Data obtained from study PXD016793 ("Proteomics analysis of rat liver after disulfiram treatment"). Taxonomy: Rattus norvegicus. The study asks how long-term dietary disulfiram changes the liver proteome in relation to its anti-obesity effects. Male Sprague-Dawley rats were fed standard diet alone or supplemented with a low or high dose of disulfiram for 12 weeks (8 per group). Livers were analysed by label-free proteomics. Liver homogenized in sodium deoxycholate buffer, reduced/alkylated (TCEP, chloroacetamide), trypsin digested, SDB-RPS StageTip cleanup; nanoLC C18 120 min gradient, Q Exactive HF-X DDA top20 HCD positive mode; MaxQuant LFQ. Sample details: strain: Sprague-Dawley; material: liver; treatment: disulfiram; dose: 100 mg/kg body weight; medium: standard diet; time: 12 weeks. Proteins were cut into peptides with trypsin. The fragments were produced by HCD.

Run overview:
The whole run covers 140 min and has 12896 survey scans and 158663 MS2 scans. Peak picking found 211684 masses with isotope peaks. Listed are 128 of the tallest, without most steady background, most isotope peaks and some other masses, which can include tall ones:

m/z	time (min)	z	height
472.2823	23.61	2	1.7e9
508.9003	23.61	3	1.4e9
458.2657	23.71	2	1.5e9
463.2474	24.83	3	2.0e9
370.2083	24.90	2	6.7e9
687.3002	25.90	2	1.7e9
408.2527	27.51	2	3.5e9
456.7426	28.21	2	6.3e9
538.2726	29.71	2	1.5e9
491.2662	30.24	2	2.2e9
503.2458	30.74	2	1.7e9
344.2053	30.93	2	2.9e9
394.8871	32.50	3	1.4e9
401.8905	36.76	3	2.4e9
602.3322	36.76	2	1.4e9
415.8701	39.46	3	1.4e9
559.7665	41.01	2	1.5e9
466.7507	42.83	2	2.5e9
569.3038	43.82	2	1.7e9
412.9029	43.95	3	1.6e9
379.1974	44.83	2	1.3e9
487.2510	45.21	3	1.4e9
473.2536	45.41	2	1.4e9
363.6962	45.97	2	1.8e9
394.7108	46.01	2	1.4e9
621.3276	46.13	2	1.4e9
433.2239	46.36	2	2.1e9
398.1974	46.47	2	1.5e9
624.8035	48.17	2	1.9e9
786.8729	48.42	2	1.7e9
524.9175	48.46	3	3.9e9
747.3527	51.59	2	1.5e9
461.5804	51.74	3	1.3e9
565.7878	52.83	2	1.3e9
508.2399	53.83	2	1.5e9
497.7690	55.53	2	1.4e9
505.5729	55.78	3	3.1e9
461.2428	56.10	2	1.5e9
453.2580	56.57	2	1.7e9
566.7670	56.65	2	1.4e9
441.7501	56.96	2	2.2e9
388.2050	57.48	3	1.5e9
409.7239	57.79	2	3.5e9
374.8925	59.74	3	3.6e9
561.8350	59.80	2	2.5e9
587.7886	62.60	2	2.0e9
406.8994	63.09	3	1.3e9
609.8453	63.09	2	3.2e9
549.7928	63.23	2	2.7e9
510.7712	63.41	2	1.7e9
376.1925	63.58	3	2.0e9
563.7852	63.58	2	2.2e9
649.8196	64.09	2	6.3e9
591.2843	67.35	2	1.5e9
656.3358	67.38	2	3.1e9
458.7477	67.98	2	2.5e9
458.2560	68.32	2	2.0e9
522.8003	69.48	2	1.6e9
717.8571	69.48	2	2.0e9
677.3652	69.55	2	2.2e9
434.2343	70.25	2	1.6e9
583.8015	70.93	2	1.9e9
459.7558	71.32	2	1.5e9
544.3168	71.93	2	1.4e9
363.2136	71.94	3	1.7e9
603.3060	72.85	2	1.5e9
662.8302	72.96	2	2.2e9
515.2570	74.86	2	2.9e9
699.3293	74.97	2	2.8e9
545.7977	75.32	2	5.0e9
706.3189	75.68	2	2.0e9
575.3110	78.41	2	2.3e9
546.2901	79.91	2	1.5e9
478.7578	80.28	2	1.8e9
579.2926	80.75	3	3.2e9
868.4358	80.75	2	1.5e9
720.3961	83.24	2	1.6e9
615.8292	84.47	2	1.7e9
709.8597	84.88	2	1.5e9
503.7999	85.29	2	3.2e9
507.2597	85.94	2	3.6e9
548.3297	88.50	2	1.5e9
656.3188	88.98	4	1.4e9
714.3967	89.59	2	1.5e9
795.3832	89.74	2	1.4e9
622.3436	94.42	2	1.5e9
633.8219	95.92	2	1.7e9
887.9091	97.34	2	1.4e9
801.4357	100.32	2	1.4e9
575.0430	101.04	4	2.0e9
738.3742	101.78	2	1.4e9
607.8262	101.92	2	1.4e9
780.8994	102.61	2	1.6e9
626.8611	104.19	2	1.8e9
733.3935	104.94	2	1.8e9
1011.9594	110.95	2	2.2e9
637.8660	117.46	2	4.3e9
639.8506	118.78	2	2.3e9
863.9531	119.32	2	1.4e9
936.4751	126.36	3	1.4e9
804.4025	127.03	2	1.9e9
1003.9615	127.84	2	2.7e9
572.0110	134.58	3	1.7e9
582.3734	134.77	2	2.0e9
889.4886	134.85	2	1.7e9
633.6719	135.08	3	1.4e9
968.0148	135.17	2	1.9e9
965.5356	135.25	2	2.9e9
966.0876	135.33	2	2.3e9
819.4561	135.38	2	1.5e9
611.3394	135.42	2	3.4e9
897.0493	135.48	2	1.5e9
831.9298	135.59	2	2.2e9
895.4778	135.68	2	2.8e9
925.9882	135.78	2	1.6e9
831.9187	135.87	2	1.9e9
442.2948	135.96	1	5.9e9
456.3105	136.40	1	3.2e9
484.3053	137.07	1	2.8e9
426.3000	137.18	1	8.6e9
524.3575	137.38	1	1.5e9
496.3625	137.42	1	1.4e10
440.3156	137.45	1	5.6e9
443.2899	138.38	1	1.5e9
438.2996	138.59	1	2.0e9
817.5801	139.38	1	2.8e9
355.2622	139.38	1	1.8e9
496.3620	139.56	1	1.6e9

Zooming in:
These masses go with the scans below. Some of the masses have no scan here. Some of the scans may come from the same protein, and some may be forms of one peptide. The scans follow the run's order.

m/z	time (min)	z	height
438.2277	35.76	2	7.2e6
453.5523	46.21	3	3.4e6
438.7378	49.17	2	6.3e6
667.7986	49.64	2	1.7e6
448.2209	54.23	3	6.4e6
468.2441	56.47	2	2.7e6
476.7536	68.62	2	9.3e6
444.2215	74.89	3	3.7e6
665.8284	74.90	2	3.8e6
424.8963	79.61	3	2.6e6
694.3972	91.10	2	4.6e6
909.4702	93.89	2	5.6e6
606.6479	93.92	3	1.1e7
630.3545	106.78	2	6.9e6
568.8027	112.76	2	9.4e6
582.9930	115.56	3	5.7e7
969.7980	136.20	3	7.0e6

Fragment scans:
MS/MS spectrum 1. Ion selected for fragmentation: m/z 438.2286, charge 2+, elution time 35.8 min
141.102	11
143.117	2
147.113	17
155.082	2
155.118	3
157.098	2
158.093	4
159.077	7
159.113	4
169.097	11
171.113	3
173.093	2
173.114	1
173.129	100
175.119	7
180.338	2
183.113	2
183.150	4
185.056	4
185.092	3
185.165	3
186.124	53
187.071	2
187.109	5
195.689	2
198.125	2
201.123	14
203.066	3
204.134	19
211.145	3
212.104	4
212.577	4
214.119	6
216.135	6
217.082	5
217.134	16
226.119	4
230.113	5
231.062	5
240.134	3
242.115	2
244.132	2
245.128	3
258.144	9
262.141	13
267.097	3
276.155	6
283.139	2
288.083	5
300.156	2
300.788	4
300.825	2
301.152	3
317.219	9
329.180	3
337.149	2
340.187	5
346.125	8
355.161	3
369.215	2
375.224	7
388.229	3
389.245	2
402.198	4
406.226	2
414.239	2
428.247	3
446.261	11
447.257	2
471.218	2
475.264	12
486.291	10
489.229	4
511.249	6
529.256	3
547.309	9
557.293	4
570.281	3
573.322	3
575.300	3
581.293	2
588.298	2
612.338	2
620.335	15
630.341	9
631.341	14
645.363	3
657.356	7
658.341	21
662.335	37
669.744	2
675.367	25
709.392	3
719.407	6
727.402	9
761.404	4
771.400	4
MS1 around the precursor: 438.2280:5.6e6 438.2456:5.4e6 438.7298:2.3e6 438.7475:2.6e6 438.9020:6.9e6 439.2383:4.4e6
Assignment: NVSEELGK
Estimated probability: 0.99
Close rivals: n/a
Source protein: RNA helicase (Rig1, A0A8I6GKW7)
Ions assigned:
ion	m/z
y1	147.113
y2	204.134
y3	317.219
y4	446.261
y5	575.300
y6	662.335
y7	761.404
b2	214.119
b3	301.152
y2-NH3	187.109
y4-H2O	428.247
y5-H2O	557.293
b3-H2O	283.139
a2	186.124
internal-ELG	300.156
internal-SEE	346.125
Apparently also in the isolation window: TVQTALDK, charge 2, m/z 438.25; its peaks: b2 201.123, y2 262.141, b3 329.180, y3 375.224, y5 547.309, y6 675.367

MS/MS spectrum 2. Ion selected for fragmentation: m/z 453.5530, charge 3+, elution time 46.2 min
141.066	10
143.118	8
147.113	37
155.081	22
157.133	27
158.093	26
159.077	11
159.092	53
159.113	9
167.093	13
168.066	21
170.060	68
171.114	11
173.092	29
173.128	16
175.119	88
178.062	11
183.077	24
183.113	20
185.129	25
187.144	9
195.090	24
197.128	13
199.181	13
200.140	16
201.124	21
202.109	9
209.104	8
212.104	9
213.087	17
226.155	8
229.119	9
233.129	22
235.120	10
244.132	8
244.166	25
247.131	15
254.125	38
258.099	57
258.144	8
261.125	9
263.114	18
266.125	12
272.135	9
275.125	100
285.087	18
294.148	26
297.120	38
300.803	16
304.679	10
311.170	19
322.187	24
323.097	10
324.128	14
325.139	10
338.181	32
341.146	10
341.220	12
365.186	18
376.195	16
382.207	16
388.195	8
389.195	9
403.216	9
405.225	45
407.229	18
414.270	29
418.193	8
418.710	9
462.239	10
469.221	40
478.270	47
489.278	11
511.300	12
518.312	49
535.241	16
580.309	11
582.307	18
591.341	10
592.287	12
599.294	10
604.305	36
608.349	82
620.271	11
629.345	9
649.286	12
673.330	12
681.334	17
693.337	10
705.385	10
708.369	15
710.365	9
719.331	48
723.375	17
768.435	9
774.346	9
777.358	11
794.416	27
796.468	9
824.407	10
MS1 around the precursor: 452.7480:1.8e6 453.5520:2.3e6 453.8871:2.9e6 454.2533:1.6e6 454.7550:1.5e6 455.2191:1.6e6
Assignment: HHPYNQIM[Oxidation]FR
Estimated probability: 0.99
Close rivals: n/a
Source protein: RNA helicase (Rig1, A0A8I6GKW7)
Ions assigned:
ion	m/z
y1	175.119
y2	322.187
y3	469.221
y4	582.307
y5	710.365
y6	824.407
b2	275.125
b4	535.241
b5	649.286
y1-NH3	158.093
y3-CH4SO	405.225
y4-CH4SO	518.312
y5-NH3	693.337
a2	247.131

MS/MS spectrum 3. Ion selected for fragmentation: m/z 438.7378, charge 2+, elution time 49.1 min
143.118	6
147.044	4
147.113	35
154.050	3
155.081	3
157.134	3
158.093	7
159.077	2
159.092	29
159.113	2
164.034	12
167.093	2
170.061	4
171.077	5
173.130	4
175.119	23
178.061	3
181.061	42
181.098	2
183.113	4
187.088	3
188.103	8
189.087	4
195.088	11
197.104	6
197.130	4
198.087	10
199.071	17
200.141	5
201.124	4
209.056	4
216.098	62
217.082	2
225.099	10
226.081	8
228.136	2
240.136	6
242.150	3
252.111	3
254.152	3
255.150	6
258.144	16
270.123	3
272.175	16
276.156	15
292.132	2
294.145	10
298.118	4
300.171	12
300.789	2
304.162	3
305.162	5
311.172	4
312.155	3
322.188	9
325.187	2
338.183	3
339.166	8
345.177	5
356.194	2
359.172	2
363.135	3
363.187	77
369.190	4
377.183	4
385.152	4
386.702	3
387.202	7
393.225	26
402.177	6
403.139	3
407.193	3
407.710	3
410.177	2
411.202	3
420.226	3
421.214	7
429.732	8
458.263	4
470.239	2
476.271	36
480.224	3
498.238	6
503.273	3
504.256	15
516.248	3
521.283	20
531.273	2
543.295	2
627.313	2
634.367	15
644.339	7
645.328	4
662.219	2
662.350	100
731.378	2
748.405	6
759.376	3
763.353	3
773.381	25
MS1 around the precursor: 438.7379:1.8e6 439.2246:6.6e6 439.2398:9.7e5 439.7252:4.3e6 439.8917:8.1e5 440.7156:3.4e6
Assignment: QNLQAFR
Estimated probability: 0.99
Close rivals: n/a
Source protein: RNA helicase (Rig1, A0A8I6GKW7)
Ions assigned:
ion	m/z
y1	175.119
y2	322.188
y3	393.225
y4	521.283
y5	634.367
y6	748.405
b3	356.194
y1-NH3	158.093
y2-NH3	305.162
y4-H2O	503.273
y4-NH3	504.256
y6-NH3	731.378
b2-H2O	225.099
b2-NH3	226.081
b3-H2O	338.183
b3-NH3	339.166
p-H2O(2+)	429.732
Apparently also in the isolation window: SQWLSEK, charge 2, m/z 439.22; its peaks: y1 147.113, b2 216.098, y2 276.156, y3 363.187, b3 402.177, y4 476.271, y5 662.350

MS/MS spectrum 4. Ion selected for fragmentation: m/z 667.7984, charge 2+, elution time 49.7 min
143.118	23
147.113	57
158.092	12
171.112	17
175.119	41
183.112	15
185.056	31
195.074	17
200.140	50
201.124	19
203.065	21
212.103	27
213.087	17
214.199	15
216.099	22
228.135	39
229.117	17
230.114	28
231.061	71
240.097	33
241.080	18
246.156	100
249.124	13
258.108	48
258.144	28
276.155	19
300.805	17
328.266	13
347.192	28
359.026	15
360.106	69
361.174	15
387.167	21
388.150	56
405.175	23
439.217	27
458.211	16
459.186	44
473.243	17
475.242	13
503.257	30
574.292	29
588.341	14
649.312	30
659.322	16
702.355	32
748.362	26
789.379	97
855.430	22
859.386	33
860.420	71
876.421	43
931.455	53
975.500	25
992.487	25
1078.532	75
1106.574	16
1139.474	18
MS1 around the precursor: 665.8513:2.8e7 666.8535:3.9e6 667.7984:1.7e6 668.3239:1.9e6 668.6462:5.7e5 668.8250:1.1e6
Assignment: DDEVQC[Carbamidomethyl]IQAEK
Estimated probability: 0.99
Close rivals: n/a
Source protein: RNA helicase (Rig1, A0A8I6GKW7)
Ions assigned:
ion	m/z
y1	147.113
y2	276.155
y3	347.192
y4	475.242
y5	588.341
y6	748.362
y7	876.421
y8	975.500
b2	231.061
b3	360.106
y2-H2O	258.144
y7-NH3	859.386
a2	203.065
Apparently also in the isolation window: QEFAASQAAADAR, charge 2, m/z 668.32; its peaks: y1 175.119, y2 246.156, b2 258.108, b3 405.175, y5 503.257, y6 574.292, y7 702.355, y8 789.379, y9 860.420, y10 931.455, y11 1078.532

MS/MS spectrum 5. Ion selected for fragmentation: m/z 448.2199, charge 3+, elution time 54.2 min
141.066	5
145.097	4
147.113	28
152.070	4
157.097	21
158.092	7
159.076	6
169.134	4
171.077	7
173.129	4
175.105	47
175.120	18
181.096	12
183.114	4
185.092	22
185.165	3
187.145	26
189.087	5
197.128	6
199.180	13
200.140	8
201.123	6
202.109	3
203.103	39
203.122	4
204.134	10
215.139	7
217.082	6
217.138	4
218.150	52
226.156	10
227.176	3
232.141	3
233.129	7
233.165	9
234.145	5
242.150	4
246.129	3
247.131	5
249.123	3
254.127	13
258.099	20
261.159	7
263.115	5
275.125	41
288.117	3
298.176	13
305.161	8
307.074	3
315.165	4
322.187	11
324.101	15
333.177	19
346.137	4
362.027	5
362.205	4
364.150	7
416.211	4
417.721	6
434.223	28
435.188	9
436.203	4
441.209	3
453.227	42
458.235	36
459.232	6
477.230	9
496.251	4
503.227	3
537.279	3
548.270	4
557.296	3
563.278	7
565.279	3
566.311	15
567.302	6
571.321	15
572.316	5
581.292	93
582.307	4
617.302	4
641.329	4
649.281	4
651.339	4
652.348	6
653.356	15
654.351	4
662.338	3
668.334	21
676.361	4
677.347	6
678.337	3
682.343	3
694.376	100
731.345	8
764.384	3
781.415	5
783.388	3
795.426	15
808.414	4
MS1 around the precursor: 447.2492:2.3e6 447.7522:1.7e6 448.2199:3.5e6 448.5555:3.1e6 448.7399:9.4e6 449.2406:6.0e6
Against scan 2, the neutral mass is about 16.00 Da lighter. The peaks in common include scan 2's b2, b5, y1 and y2. Moved by the same mass: scan 2's y3 to 453.227, y4 to 566.311, y5 to 694.376, y6 to 808.414.
Assignment: HHPYNQIMFR
Estimated probability: 0.99
Close rivals: n/a
Source protein: RNA helicase (Rig1, A0A8I6GKW7)
Ions assigned:
ion	m/z
y1	175.120
y2	322.187
y3	453.227
y4	566.311
y5	694.376
y6	808.414
b2	275.125
b5	649.281
y1-NH3	158.092
y2-NH3	305.161
y3-NH3	436.203
y5-NH3	677.347
a2	247.131
internal-PYNQ	503.227

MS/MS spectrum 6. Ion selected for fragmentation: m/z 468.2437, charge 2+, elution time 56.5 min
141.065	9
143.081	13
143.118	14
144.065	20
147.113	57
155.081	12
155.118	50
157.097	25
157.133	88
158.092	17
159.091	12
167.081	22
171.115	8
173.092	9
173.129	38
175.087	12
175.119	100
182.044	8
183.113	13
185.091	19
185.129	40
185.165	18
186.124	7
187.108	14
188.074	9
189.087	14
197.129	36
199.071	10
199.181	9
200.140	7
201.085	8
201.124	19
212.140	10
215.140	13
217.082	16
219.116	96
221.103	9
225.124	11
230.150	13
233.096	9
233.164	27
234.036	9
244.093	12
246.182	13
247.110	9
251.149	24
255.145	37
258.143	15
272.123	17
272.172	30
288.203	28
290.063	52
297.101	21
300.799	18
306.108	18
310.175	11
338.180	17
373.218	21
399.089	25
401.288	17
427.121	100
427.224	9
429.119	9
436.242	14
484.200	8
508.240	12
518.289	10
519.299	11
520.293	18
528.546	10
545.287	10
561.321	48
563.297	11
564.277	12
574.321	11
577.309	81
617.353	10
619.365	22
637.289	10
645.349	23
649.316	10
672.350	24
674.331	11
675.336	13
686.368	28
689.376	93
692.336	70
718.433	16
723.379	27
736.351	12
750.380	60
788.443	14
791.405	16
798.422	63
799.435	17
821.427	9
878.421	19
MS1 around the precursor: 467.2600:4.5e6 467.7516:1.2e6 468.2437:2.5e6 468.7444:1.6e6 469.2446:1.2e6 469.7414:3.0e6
Assignment: M[Oxidation]VQC[Carbamidomethyl]LLR
Estimated probability: 0.99
Close rivals: n/a
Source protein: RNA helicase (Rig1, A0A8I6GKW7)
Ions assigned:
ion	m/z
y1	175.119
y2	288.203
y3	401.288
y4	561.321
y5	689.376
y6	788.443
b2	247.110
y1-NH3	158.092
y5-NH3	672.350
b2-CH4SO	183.113
a2	219.116
p-CH4SO(2+)	436.242

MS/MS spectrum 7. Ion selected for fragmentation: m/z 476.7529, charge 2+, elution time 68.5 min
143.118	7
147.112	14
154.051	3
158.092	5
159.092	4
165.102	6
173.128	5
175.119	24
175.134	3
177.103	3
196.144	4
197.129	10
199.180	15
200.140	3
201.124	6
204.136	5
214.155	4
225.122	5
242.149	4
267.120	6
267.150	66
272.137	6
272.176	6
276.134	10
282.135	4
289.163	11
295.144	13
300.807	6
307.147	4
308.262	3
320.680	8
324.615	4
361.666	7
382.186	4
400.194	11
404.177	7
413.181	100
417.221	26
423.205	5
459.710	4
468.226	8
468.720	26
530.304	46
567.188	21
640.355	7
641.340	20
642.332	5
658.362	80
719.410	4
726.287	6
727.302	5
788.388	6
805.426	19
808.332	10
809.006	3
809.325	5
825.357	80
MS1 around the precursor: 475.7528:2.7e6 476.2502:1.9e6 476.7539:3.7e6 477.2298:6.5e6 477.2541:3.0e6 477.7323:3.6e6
Assignment: FFQIQNR
Estimated probability: 0.99
Close rivals: n/a
Source protein: RNA helicase (Rig1, A0A8I6GKW7)
Ions assigned:
ion	m/z
y1	175.119
y2	289.163
y3	417.221
y4	530.304
y5	658.362
y6	805.426
b2	295.144
b3	423.205
y1-NH3	158.092
y2-NH3	272.137
y3-NH3	400.194
y5-NH3	641.340
a2	267.150
internal-QI-CO	214.155
internal-QI	242.149
internal-FQ	276.134

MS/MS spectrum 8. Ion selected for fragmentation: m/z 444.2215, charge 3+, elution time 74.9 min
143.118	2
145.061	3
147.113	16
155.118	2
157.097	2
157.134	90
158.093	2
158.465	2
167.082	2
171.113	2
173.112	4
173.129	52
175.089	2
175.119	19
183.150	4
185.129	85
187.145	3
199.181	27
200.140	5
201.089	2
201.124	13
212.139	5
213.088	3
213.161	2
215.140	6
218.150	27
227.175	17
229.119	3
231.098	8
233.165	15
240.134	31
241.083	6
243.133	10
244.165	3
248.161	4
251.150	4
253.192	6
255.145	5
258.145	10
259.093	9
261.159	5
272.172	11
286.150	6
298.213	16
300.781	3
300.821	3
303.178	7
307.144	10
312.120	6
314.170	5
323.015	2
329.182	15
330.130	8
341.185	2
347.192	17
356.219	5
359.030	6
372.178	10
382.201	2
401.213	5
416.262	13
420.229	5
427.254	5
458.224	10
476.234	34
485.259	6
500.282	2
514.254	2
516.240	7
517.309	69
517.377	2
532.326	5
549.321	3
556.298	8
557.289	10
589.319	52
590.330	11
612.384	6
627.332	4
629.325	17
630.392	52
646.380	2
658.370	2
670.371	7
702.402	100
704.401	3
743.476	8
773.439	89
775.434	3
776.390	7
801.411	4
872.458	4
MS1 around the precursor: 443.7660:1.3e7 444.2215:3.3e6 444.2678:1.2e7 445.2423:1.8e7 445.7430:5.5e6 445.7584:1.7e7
Assignment: TVEEAMLHIC[Carbamidomethyl]K
Estimated probability: 0.90
Close rivals: n/a
Source protein: RNA helicase (Rig1, A0A8I6GKW7)
Ions assigned:
ion	m/z
y1	147.113
y2	307.144
y3	420.229
y4	557.289
y5	670.371
y6	801.411
y6(2+)	401.213
y7	872.458
b2	201.124
a2	173.129

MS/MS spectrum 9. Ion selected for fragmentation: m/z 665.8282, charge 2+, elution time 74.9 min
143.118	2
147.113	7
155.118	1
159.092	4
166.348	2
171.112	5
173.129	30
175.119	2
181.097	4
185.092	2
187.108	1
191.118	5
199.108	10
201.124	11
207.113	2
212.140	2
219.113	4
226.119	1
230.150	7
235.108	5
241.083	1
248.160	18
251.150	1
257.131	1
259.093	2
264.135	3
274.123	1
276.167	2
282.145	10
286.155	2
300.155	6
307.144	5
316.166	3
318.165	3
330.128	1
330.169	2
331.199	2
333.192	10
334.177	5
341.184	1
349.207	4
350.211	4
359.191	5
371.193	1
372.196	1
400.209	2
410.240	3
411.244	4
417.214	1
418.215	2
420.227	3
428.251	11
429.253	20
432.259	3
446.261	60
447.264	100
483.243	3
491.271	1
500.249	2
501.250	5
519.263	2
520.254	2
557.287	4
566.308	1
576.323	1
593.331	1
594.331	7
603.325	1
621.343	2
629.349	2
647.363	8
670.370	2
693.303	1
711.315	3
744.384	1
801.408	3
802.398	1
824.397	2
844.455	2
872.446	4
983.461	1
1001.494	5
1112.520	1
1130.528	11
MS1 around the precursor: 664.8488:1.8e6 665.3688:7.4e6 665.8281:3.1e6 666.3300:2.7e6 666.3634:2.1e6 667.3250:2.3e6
The same neutral mass as scan 8, at another charge and at about the same time. The peaks in common include that scan's b2, y1, y2, y3, y4, y5, y6 and y7.
Assignment: TVEEAMLHIC[Carbamidomethyl]K
Estimated probability: 0.99
Close rivals: n/a
Source protein: RNA helicase (Rig1, A0A8I6GKW7)
Ions assigned:
ion	m/z
y1	147.113
y2	307.144
y3	420.227
y4	557.287
y5	670.370
y6	801.408
y7	872.446
y8	1001.494
y8(2+)	501.250
y9	1130.528
b2	201.124
b3	330.169
y9-H2O	1112.520
a2	173.129

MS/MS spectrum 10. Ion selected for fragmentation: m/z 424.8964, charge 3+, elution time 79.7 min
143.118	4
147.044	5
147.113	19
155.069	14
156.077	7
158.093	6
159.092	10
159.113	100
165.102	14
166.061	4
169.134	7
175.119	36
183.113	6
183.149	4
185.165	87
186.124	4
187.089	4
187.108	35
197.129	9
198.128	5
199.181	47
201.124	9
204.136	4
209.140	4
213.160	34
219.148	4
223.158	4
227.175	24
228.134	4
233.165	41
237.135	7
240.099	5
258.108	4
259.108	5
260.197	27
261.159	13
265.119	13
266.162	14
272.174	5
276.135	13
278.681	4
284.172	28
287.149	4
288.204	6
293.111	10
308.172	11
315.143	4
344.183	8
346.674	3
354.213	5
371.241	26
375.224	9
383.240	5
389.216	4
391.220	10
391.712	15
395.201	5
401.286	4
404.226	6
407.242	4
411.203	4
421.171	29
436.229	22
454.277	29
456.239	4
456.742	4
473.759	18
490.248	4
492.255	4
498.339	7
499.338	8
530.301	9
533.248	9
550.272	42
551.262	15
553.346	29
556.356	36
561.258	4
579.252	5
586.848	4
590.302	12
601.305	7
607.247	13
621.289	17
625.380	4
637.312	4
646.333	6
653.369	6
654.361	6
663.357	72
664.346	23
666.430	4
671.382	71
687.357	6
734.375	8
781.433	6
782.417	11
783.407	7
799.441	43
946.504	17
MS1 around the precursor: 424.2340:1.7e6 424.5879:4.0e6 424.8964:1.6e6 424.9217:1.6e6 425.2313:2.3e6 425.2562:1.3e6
Assignment: YEQWIVAVHK
Estimated probability: 0.90
Close rivals: n/a
Source protein: RNA helicase (Rig1, A0A8I6GKW7)
Ions assigned:
ion	m/z
y1	147.113
y2	284.172
y3	383.240
y4	454.277
y5	553.346
y6	666.430
b2	293.111
b3	421.171
b4	607.247
y2-H2O	266.162
a2	265.119
a4	579.252
Imm-W	159.092

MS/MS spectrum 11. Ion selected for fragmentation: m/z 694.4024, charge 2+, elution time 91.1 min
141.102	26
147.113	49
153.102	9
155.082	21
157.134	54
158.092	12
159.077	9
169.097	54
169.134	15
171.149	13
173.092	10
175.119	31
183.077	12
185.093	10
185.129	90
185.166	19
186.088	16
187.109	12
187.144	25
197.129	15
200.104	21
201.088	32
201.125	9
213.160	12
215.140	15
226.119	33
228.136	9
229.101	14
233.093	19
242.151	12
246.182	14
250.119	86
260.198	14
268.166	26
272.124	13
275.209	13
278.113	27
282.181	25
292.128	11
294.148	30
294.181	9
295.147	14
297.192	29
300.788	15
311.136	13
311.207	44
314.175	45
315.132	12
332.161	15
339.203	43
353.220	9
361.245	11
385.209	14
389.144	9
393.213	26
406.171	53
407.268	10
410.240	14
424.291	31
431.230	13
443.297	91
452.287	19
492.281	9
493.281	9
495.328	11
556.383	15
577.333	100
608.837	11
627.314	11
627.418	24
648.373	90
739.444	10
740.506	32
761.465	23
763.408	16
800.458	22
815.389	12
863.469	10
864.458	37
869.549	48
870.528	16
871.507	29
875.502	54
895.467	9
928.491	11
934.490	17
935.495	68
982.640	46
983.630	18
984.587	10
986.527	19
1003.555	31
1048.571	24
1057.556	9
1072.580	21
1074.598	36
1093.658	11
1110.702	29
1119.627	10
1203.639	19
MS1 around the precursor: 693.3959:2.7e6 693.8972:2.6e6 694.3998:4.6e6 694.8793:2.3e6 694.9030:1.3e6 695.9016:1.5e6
Assignment: NYQLELALPAKK
Estimated probability: 0.99
Close rivals: n/a
Source protein: RNA helicase (Rig1, A0A8I6GKW7)
Ions assigned:
ion	m/z
y1	147.113
y2	275.209
y4	443.297
y5	556.383
y6	627.418
y7	740.506
y8	869.549
y9	982.640
y10	1110.702
b2	278.113
b3	406.171
y10-NH3	1093.658
b3-NH3	389.144
b7-NH3	815.389
b8-NH3	928.491
a2	250.119
internal-ALP	282.181
internal-PAK	297.192
internal-ALPA	353.220
Apparently also in the isolation window: LAEAQNIAPSFVK, charge 2, m/z 694.38; its peaks: b2 185.129, y2 246.182, b4 385.209, y5 577.333, b6 627.314, y6 648.373, y8 875.502, y9 1003.555, y10 1074.598, y11 1203.639

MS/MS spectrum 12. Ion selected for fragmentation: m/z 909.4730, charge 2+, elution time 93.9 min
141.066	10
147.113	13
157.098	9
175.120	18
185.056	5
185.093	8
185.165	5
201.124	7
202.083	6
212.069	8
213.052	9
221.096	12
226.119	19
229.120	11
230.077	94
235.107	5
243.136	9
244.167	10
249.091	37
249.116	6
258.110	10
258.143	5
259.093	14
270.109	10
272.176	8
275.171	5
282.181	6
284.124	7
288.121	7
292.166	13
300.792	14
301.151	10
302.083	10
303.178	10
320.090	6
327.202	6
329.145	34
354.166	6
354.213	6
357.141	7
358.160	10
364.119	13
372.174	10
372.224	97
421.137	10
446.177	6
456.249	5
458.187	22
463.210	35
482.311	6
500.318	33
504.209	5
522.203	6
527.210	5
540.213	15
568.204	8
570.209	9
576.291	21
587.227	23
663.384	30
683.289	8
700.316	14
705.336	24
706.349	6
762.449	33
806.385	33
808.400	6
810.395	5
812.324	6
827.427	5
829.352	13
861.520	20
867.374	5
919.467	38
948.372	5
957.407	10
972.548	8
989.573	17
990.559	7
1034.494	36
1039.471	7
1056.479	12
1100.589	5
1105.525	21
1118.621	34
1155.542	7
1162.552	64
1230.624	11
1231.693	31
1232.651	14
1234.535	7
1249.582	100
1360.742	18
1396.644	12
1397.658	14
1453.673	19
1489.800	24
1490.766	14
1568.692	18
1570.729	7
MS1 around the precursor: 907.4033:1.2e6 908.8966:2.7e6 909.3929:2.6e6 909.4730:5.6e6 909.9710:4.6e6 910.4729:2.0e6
Assignment: DNVEELEQVVYKPQK
Estimated probability: 0.90
Close rivals: n/a
Source protein: RNA helicase (Rig1, A0A8I6GKW7)
Ions assigned:
ion	m/z
y1	147.113
y2	275.171
y3	372.224
y4	500.318
y5	663.384
y6	762.449
y7	861.520
y8	989.573
y9	1118.621
y10	1231.693
y11	1360.742
y12	1489.800
b2	230.077
b3	329.145
b4	458.187
b5	587.227
b6	700.316
b7	829.352
b8	957.407
b9	1056.479
b10	1155.542
y2-NH3	258.143
y3-H2O	354.213
y4-H2O	482.311
y8-NH3	972.548
y9-H2O	1100.589
b2-H2O	212.069
b2-NH3	213.052
b5-NH3	570.209
b6-NH3	683.289
b7-NH3	812.324
b9-NH3	1039.471
a2	202.083
a3	301.151
internal-VE-CO	201.124
internal-PQ	226.119
internal-VE	229.120
internal-EQ	258.110
internal-EE	259.093
internal-YK	292.166
internal-QVV	327.202
internal-EEL-H2O	354.166
internal-VEE	358.160
internal-EEL	372.174

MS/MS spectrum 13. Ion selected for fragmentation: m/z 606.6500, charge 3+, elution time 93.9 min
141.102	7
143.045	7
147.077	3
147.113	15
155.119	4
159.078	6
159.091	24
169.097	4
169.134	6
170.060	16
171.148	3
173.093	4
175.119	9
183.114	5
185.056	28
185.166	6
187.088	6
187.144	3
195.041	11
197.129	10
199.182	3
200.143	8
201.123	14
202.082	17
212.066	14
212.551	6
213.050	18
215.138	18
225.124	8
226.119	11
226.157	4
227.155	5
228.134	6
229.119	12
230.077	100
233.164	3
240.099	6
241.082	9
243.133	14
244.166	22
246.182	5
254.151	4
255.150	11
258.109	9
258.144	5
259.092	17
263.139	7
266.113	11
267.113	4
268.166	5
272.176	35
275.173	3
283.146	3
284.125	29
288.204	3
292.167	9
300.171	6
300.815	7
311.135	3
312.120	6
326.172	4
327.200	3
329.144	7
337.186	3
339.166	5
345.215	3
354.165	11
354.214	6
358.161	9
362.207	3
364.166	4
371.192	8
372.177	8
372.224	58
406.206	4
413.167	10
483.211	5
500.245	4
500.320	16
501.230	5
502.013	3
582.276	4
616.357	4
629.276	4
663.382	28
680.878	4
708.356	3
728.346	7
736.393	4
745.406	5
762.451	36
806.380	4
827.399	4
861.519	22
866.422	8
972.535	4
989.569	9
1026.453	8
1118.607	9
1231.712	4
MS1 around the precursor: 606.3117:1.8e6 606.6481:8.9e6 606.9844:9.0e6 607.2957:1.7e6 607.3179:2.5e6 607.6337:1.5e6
The same neutral mass as scan 12, at another charge and at about the same time. The peaks in common include scan 12's y1, y2, y3, y4, y5, y6, y7 and y10.
Assignment: DNVEELEQVVYKPQK
Estimated probability: 0.99
Close rivals: n/a
Source protein: RNA helicase (Rig1, A0A8I6GKW7)
Ions assigned:
ion	m/z
y1	147.113
y2	275.173
y3	372.224
y4	500.320
y5	663.382
y6	762.451
y7	861.519
y10	1231.712
y10(2+)	616.357
y11(2+)	680.878
y12(2+)	745.406
b2	230.077
b3	329.144
y2-NH3	258.144
y3-H2O	354.214
y12-H2O(2+)	736.393
b2-H2O	212.066
b2-NH3	213.050
b3-H2O	311.135
b3-NH3	312.120
a2	202.082
internal-QVV	327.200
internal-EEL-H2O	354.165
internal-VEE	358.161
internal-VVY	362.207
internal-LEQ	371.192
internal-EEL	372.177

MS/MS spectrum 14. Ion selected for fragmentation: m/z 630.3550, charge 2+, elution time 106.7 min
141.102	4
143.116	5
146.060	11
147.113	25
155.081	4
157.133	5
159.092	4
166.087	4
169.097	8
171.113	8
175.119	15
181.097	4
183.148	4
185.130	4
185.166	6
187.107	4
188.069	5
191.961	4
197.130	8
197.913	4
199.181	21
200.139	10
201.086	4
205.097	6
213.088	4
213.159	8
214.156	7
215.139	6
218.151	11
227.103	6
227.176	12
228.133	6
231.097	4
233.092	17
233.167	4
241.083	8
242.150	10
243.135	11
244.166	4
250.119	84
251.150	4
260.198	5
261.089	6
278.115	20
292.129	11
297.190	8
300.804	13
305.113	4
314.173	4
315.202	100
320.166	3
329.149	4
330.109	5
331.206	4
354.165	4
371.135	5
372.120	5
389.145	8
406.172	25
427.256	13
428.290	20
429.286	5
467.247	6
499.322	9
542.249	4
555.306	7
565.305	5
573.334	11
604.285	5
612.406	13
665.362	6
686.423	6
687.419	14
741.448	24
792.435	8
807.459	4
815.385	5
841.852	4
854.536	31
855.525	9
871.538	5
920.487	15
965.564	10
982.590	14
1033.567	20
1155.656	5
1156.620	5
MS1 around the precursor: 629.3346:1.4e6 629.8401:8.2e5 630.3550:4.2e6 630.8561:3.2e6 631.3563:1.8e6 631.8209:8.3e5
Against scan 11, the neutral mass is about 128.09 Da lighter. The peaks in common include that scan's b2, b3 and y1. Shifted by that mass: that scan's y4 to 315.202 (y3 here), y5 to 428.290 (y4 here), y6 to 499.322 (y5 here), y7 to 612.406 (y6 here), y8 to 741.448 (y7 here).
Assignment: NYQLELALPAK
Estimated probability: 0.99
Close rivals: n/a
Source protein: RNA helicase (Rig1, A0A8I6GKW7)
Ions assigned:
ion	m/z
y1	147.113
y2	218.151
y3	315.202
y4	428.290
y5	499.322
y6	612.406
y7	741.448
y8	854.536
y9	982.590
y10(2+)	573.334
b2	278.115
b3	406.172
y2-H2O	200.139
y3-H2O	297.190
y9-NH3	965.564
b2-NH3	261.089
b3-NH3	389.145
b7-NH3	815.385
a2	250.119
internal-PA-CO	141.102
internal-LA-CO	157.133
internal-PA	169.097
internal-LA	185.130
internal-QL-CO	214.156
internal-LE-CO	215.139
internal-QL	242.150
internal-LE	243.135
internal-YQ	292.129
internal-ELA	314.173
internal-LELA	427.256

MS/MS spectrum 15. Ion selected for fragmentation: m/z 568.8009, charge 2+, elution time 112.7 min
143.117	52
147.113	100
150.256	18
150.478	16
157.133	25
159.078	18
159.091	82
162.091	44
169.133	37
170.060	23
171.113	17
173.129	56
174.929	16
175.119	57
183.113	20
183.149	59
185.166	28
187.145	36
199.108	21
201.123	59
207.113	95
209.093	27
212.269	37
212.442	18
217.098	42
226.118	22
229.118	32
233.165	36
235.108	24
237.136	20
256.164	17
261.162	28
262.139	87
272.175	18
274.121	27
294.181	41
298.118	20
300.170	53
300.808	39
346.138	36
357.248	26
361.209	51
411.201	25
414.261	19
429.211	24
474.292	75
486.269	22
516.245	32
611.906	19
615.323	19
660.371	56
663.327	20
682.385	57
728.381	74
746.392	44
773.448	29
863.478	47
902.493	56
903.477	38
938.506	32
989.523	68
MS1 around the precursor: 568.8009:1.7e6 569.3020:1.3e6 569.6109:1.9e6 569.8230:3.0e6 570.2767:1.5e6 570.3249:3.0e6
Assignment: FSELWLVDK
Estimated probability: 0.99
Close rivals: n/a
Source protein: RNA helicase (Rig1, A0A8I6GKW7)
Ions assigned:
ion	m/z
y1	147.113
y2	262.139
y3	361.209
y4	474.292
y5	660.371
y6	773.448
y7	902.493
y8	989.523
b2	235.108
y8-H2O(2+)	486.269
b2-H2O	217.098
b3-H2O	346.138
a2	207.113
internal-ELW-H2O	411.201
internal-ELW	429.211
internal-SELW	516.245
Imm-W	159.091

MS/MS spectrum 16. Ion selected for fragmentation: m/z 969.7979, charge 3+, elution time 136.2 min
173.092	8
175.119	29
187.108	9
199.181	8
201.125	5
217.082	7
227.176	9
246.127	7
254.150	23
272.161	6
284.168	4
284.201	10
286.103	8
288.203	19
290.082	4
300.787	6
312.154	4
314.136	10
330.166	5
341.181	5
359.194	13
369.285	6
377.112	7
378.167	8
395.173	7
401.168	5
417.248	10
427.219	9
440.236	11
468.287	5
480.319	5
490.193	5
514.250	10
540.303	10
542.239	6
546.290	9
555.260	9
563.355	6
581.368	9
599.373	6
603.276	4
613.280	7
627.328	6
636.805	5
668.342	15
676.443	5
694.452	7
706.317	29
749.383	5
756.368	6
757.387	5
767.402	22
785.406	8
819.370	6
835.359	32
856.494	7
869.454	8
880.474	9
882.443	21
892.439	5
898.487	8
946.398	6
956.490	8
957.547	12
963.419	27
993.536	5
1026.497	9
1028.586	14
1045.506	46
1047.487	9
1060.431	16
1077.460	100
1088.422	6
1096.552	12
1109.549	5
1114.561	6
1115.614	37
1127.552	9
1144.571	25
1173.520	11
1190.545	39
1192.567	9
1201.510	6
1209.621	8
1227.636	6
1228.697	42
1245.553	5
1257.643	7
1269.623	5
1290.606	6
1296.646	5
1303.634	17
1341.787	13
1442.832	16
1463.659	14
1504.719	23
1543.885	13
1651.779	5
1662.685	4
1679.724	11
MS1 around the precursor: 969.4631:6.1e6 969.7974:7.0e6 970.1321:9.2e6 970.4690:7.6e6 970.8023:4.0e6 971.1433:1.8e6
Assignment: ATVSPTDILSEISEC[Carbamidomethyl]LINQEC[Carbamidomethyl]EEIR isolated at M+1
Estimated probability: 0.99
Close rivals: n/a
Source protein: RNA helicase (Rig1, A0A8I6GKW7)
Ions assigned:
ion	m/z
y1	175.119
y2	288.203
y3	417.248
y4	546.290
y5	706.317
y6	835.359
y7	963.419
y8	1077.460
y9	1190.545
y10	1303.634
y11	1463.659
y13	1679.724
b2	173.092
b3	272.161
b4	359.194
b8	785.406
b9	898.487
b11	1114.561
b12	1227.636
y7-NH3	946.398
y8-NH3	1060.431
y9-NH3	1173.520
y13-NH3	1662.685
b3-H2O	254.150
b4-H2O	341.181
b8-H2O	767.402
b9-H2O	880.474
b11-H2O	1096.552
b12-H2O	1209.621
b13-H2O	1296.646
internal-VS	187.108
internal-IL-CO	199.181
internal-TV	201.125
internal-TD	217.082
internal-IL	227.176
internal-EC[Carbamidomethyl]	290.082
internal-TDI-H2O	312.154
internal-PTD	314.136
internal-TDI	330.166
internal-SEC[Carbamidomethyl]	377.112
internal-SPTD	401.168
internal-PTDI	427.219
internal-ISEC[Carbamidomethyl]	490.193
internal-PTDIL	540.303

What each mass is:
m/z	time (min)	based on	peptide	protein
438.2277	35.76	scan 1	NVSEELGK	Rig1
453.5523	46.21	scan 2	HHPYNQIM[Oxidation]FR	Rig1
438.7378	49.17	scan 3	QNLQAFR	Rig1
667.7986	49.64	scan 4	DDEVQC[Carbamidomethyl]IQAEK	Rig1
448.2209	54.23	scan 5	HHPYNQIMFR	Rig1
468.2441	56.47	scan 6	M[Oxidation]VQC[Carbamidomethyl]LLR	Rig1
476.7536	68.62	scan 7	FFQIQNR	Rig1
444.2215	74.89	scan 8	TVEEAMLHIC[Carbamidomethyl]K	Rig1
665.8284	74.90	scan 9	TVEEAMLHIC[Carbamidomethyl]K	Rig1
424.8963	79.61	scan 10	YEQWIVAVHK	Rig1
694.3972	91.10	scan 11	NYQLELALPAKK	Rig1
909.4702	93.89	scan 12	DNVEELEQVVYKPQK	Rig1
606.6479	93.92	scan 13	DNVEELEQVVYKPQK	Rig1
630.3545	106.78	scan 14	NYQLELALPAK	Rig1
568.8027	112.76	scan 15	FSELWLVDK	Rig1
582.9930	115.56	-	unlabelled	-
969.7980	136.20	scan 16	ATVSPTDILSEISEC[Carbamidomethyl]LINQEC[Carbamidomethyl]EEIR isolated at M+1	Rig1

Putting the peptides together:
- Scans 1, 2, 3, 4, 5, 6, 7, 8, 9, 10, 11, 12, 13, 14, 15 and 16: 13 peptides of RNA helicase (Rig1, A0A8I6GKW7). These scans cover residues 7-13, 35-45, 116-140, 155-161, 182-190, 246-257, 381-390, 420-430, 445-459, 489-503 and 510-519 of its 926 residues.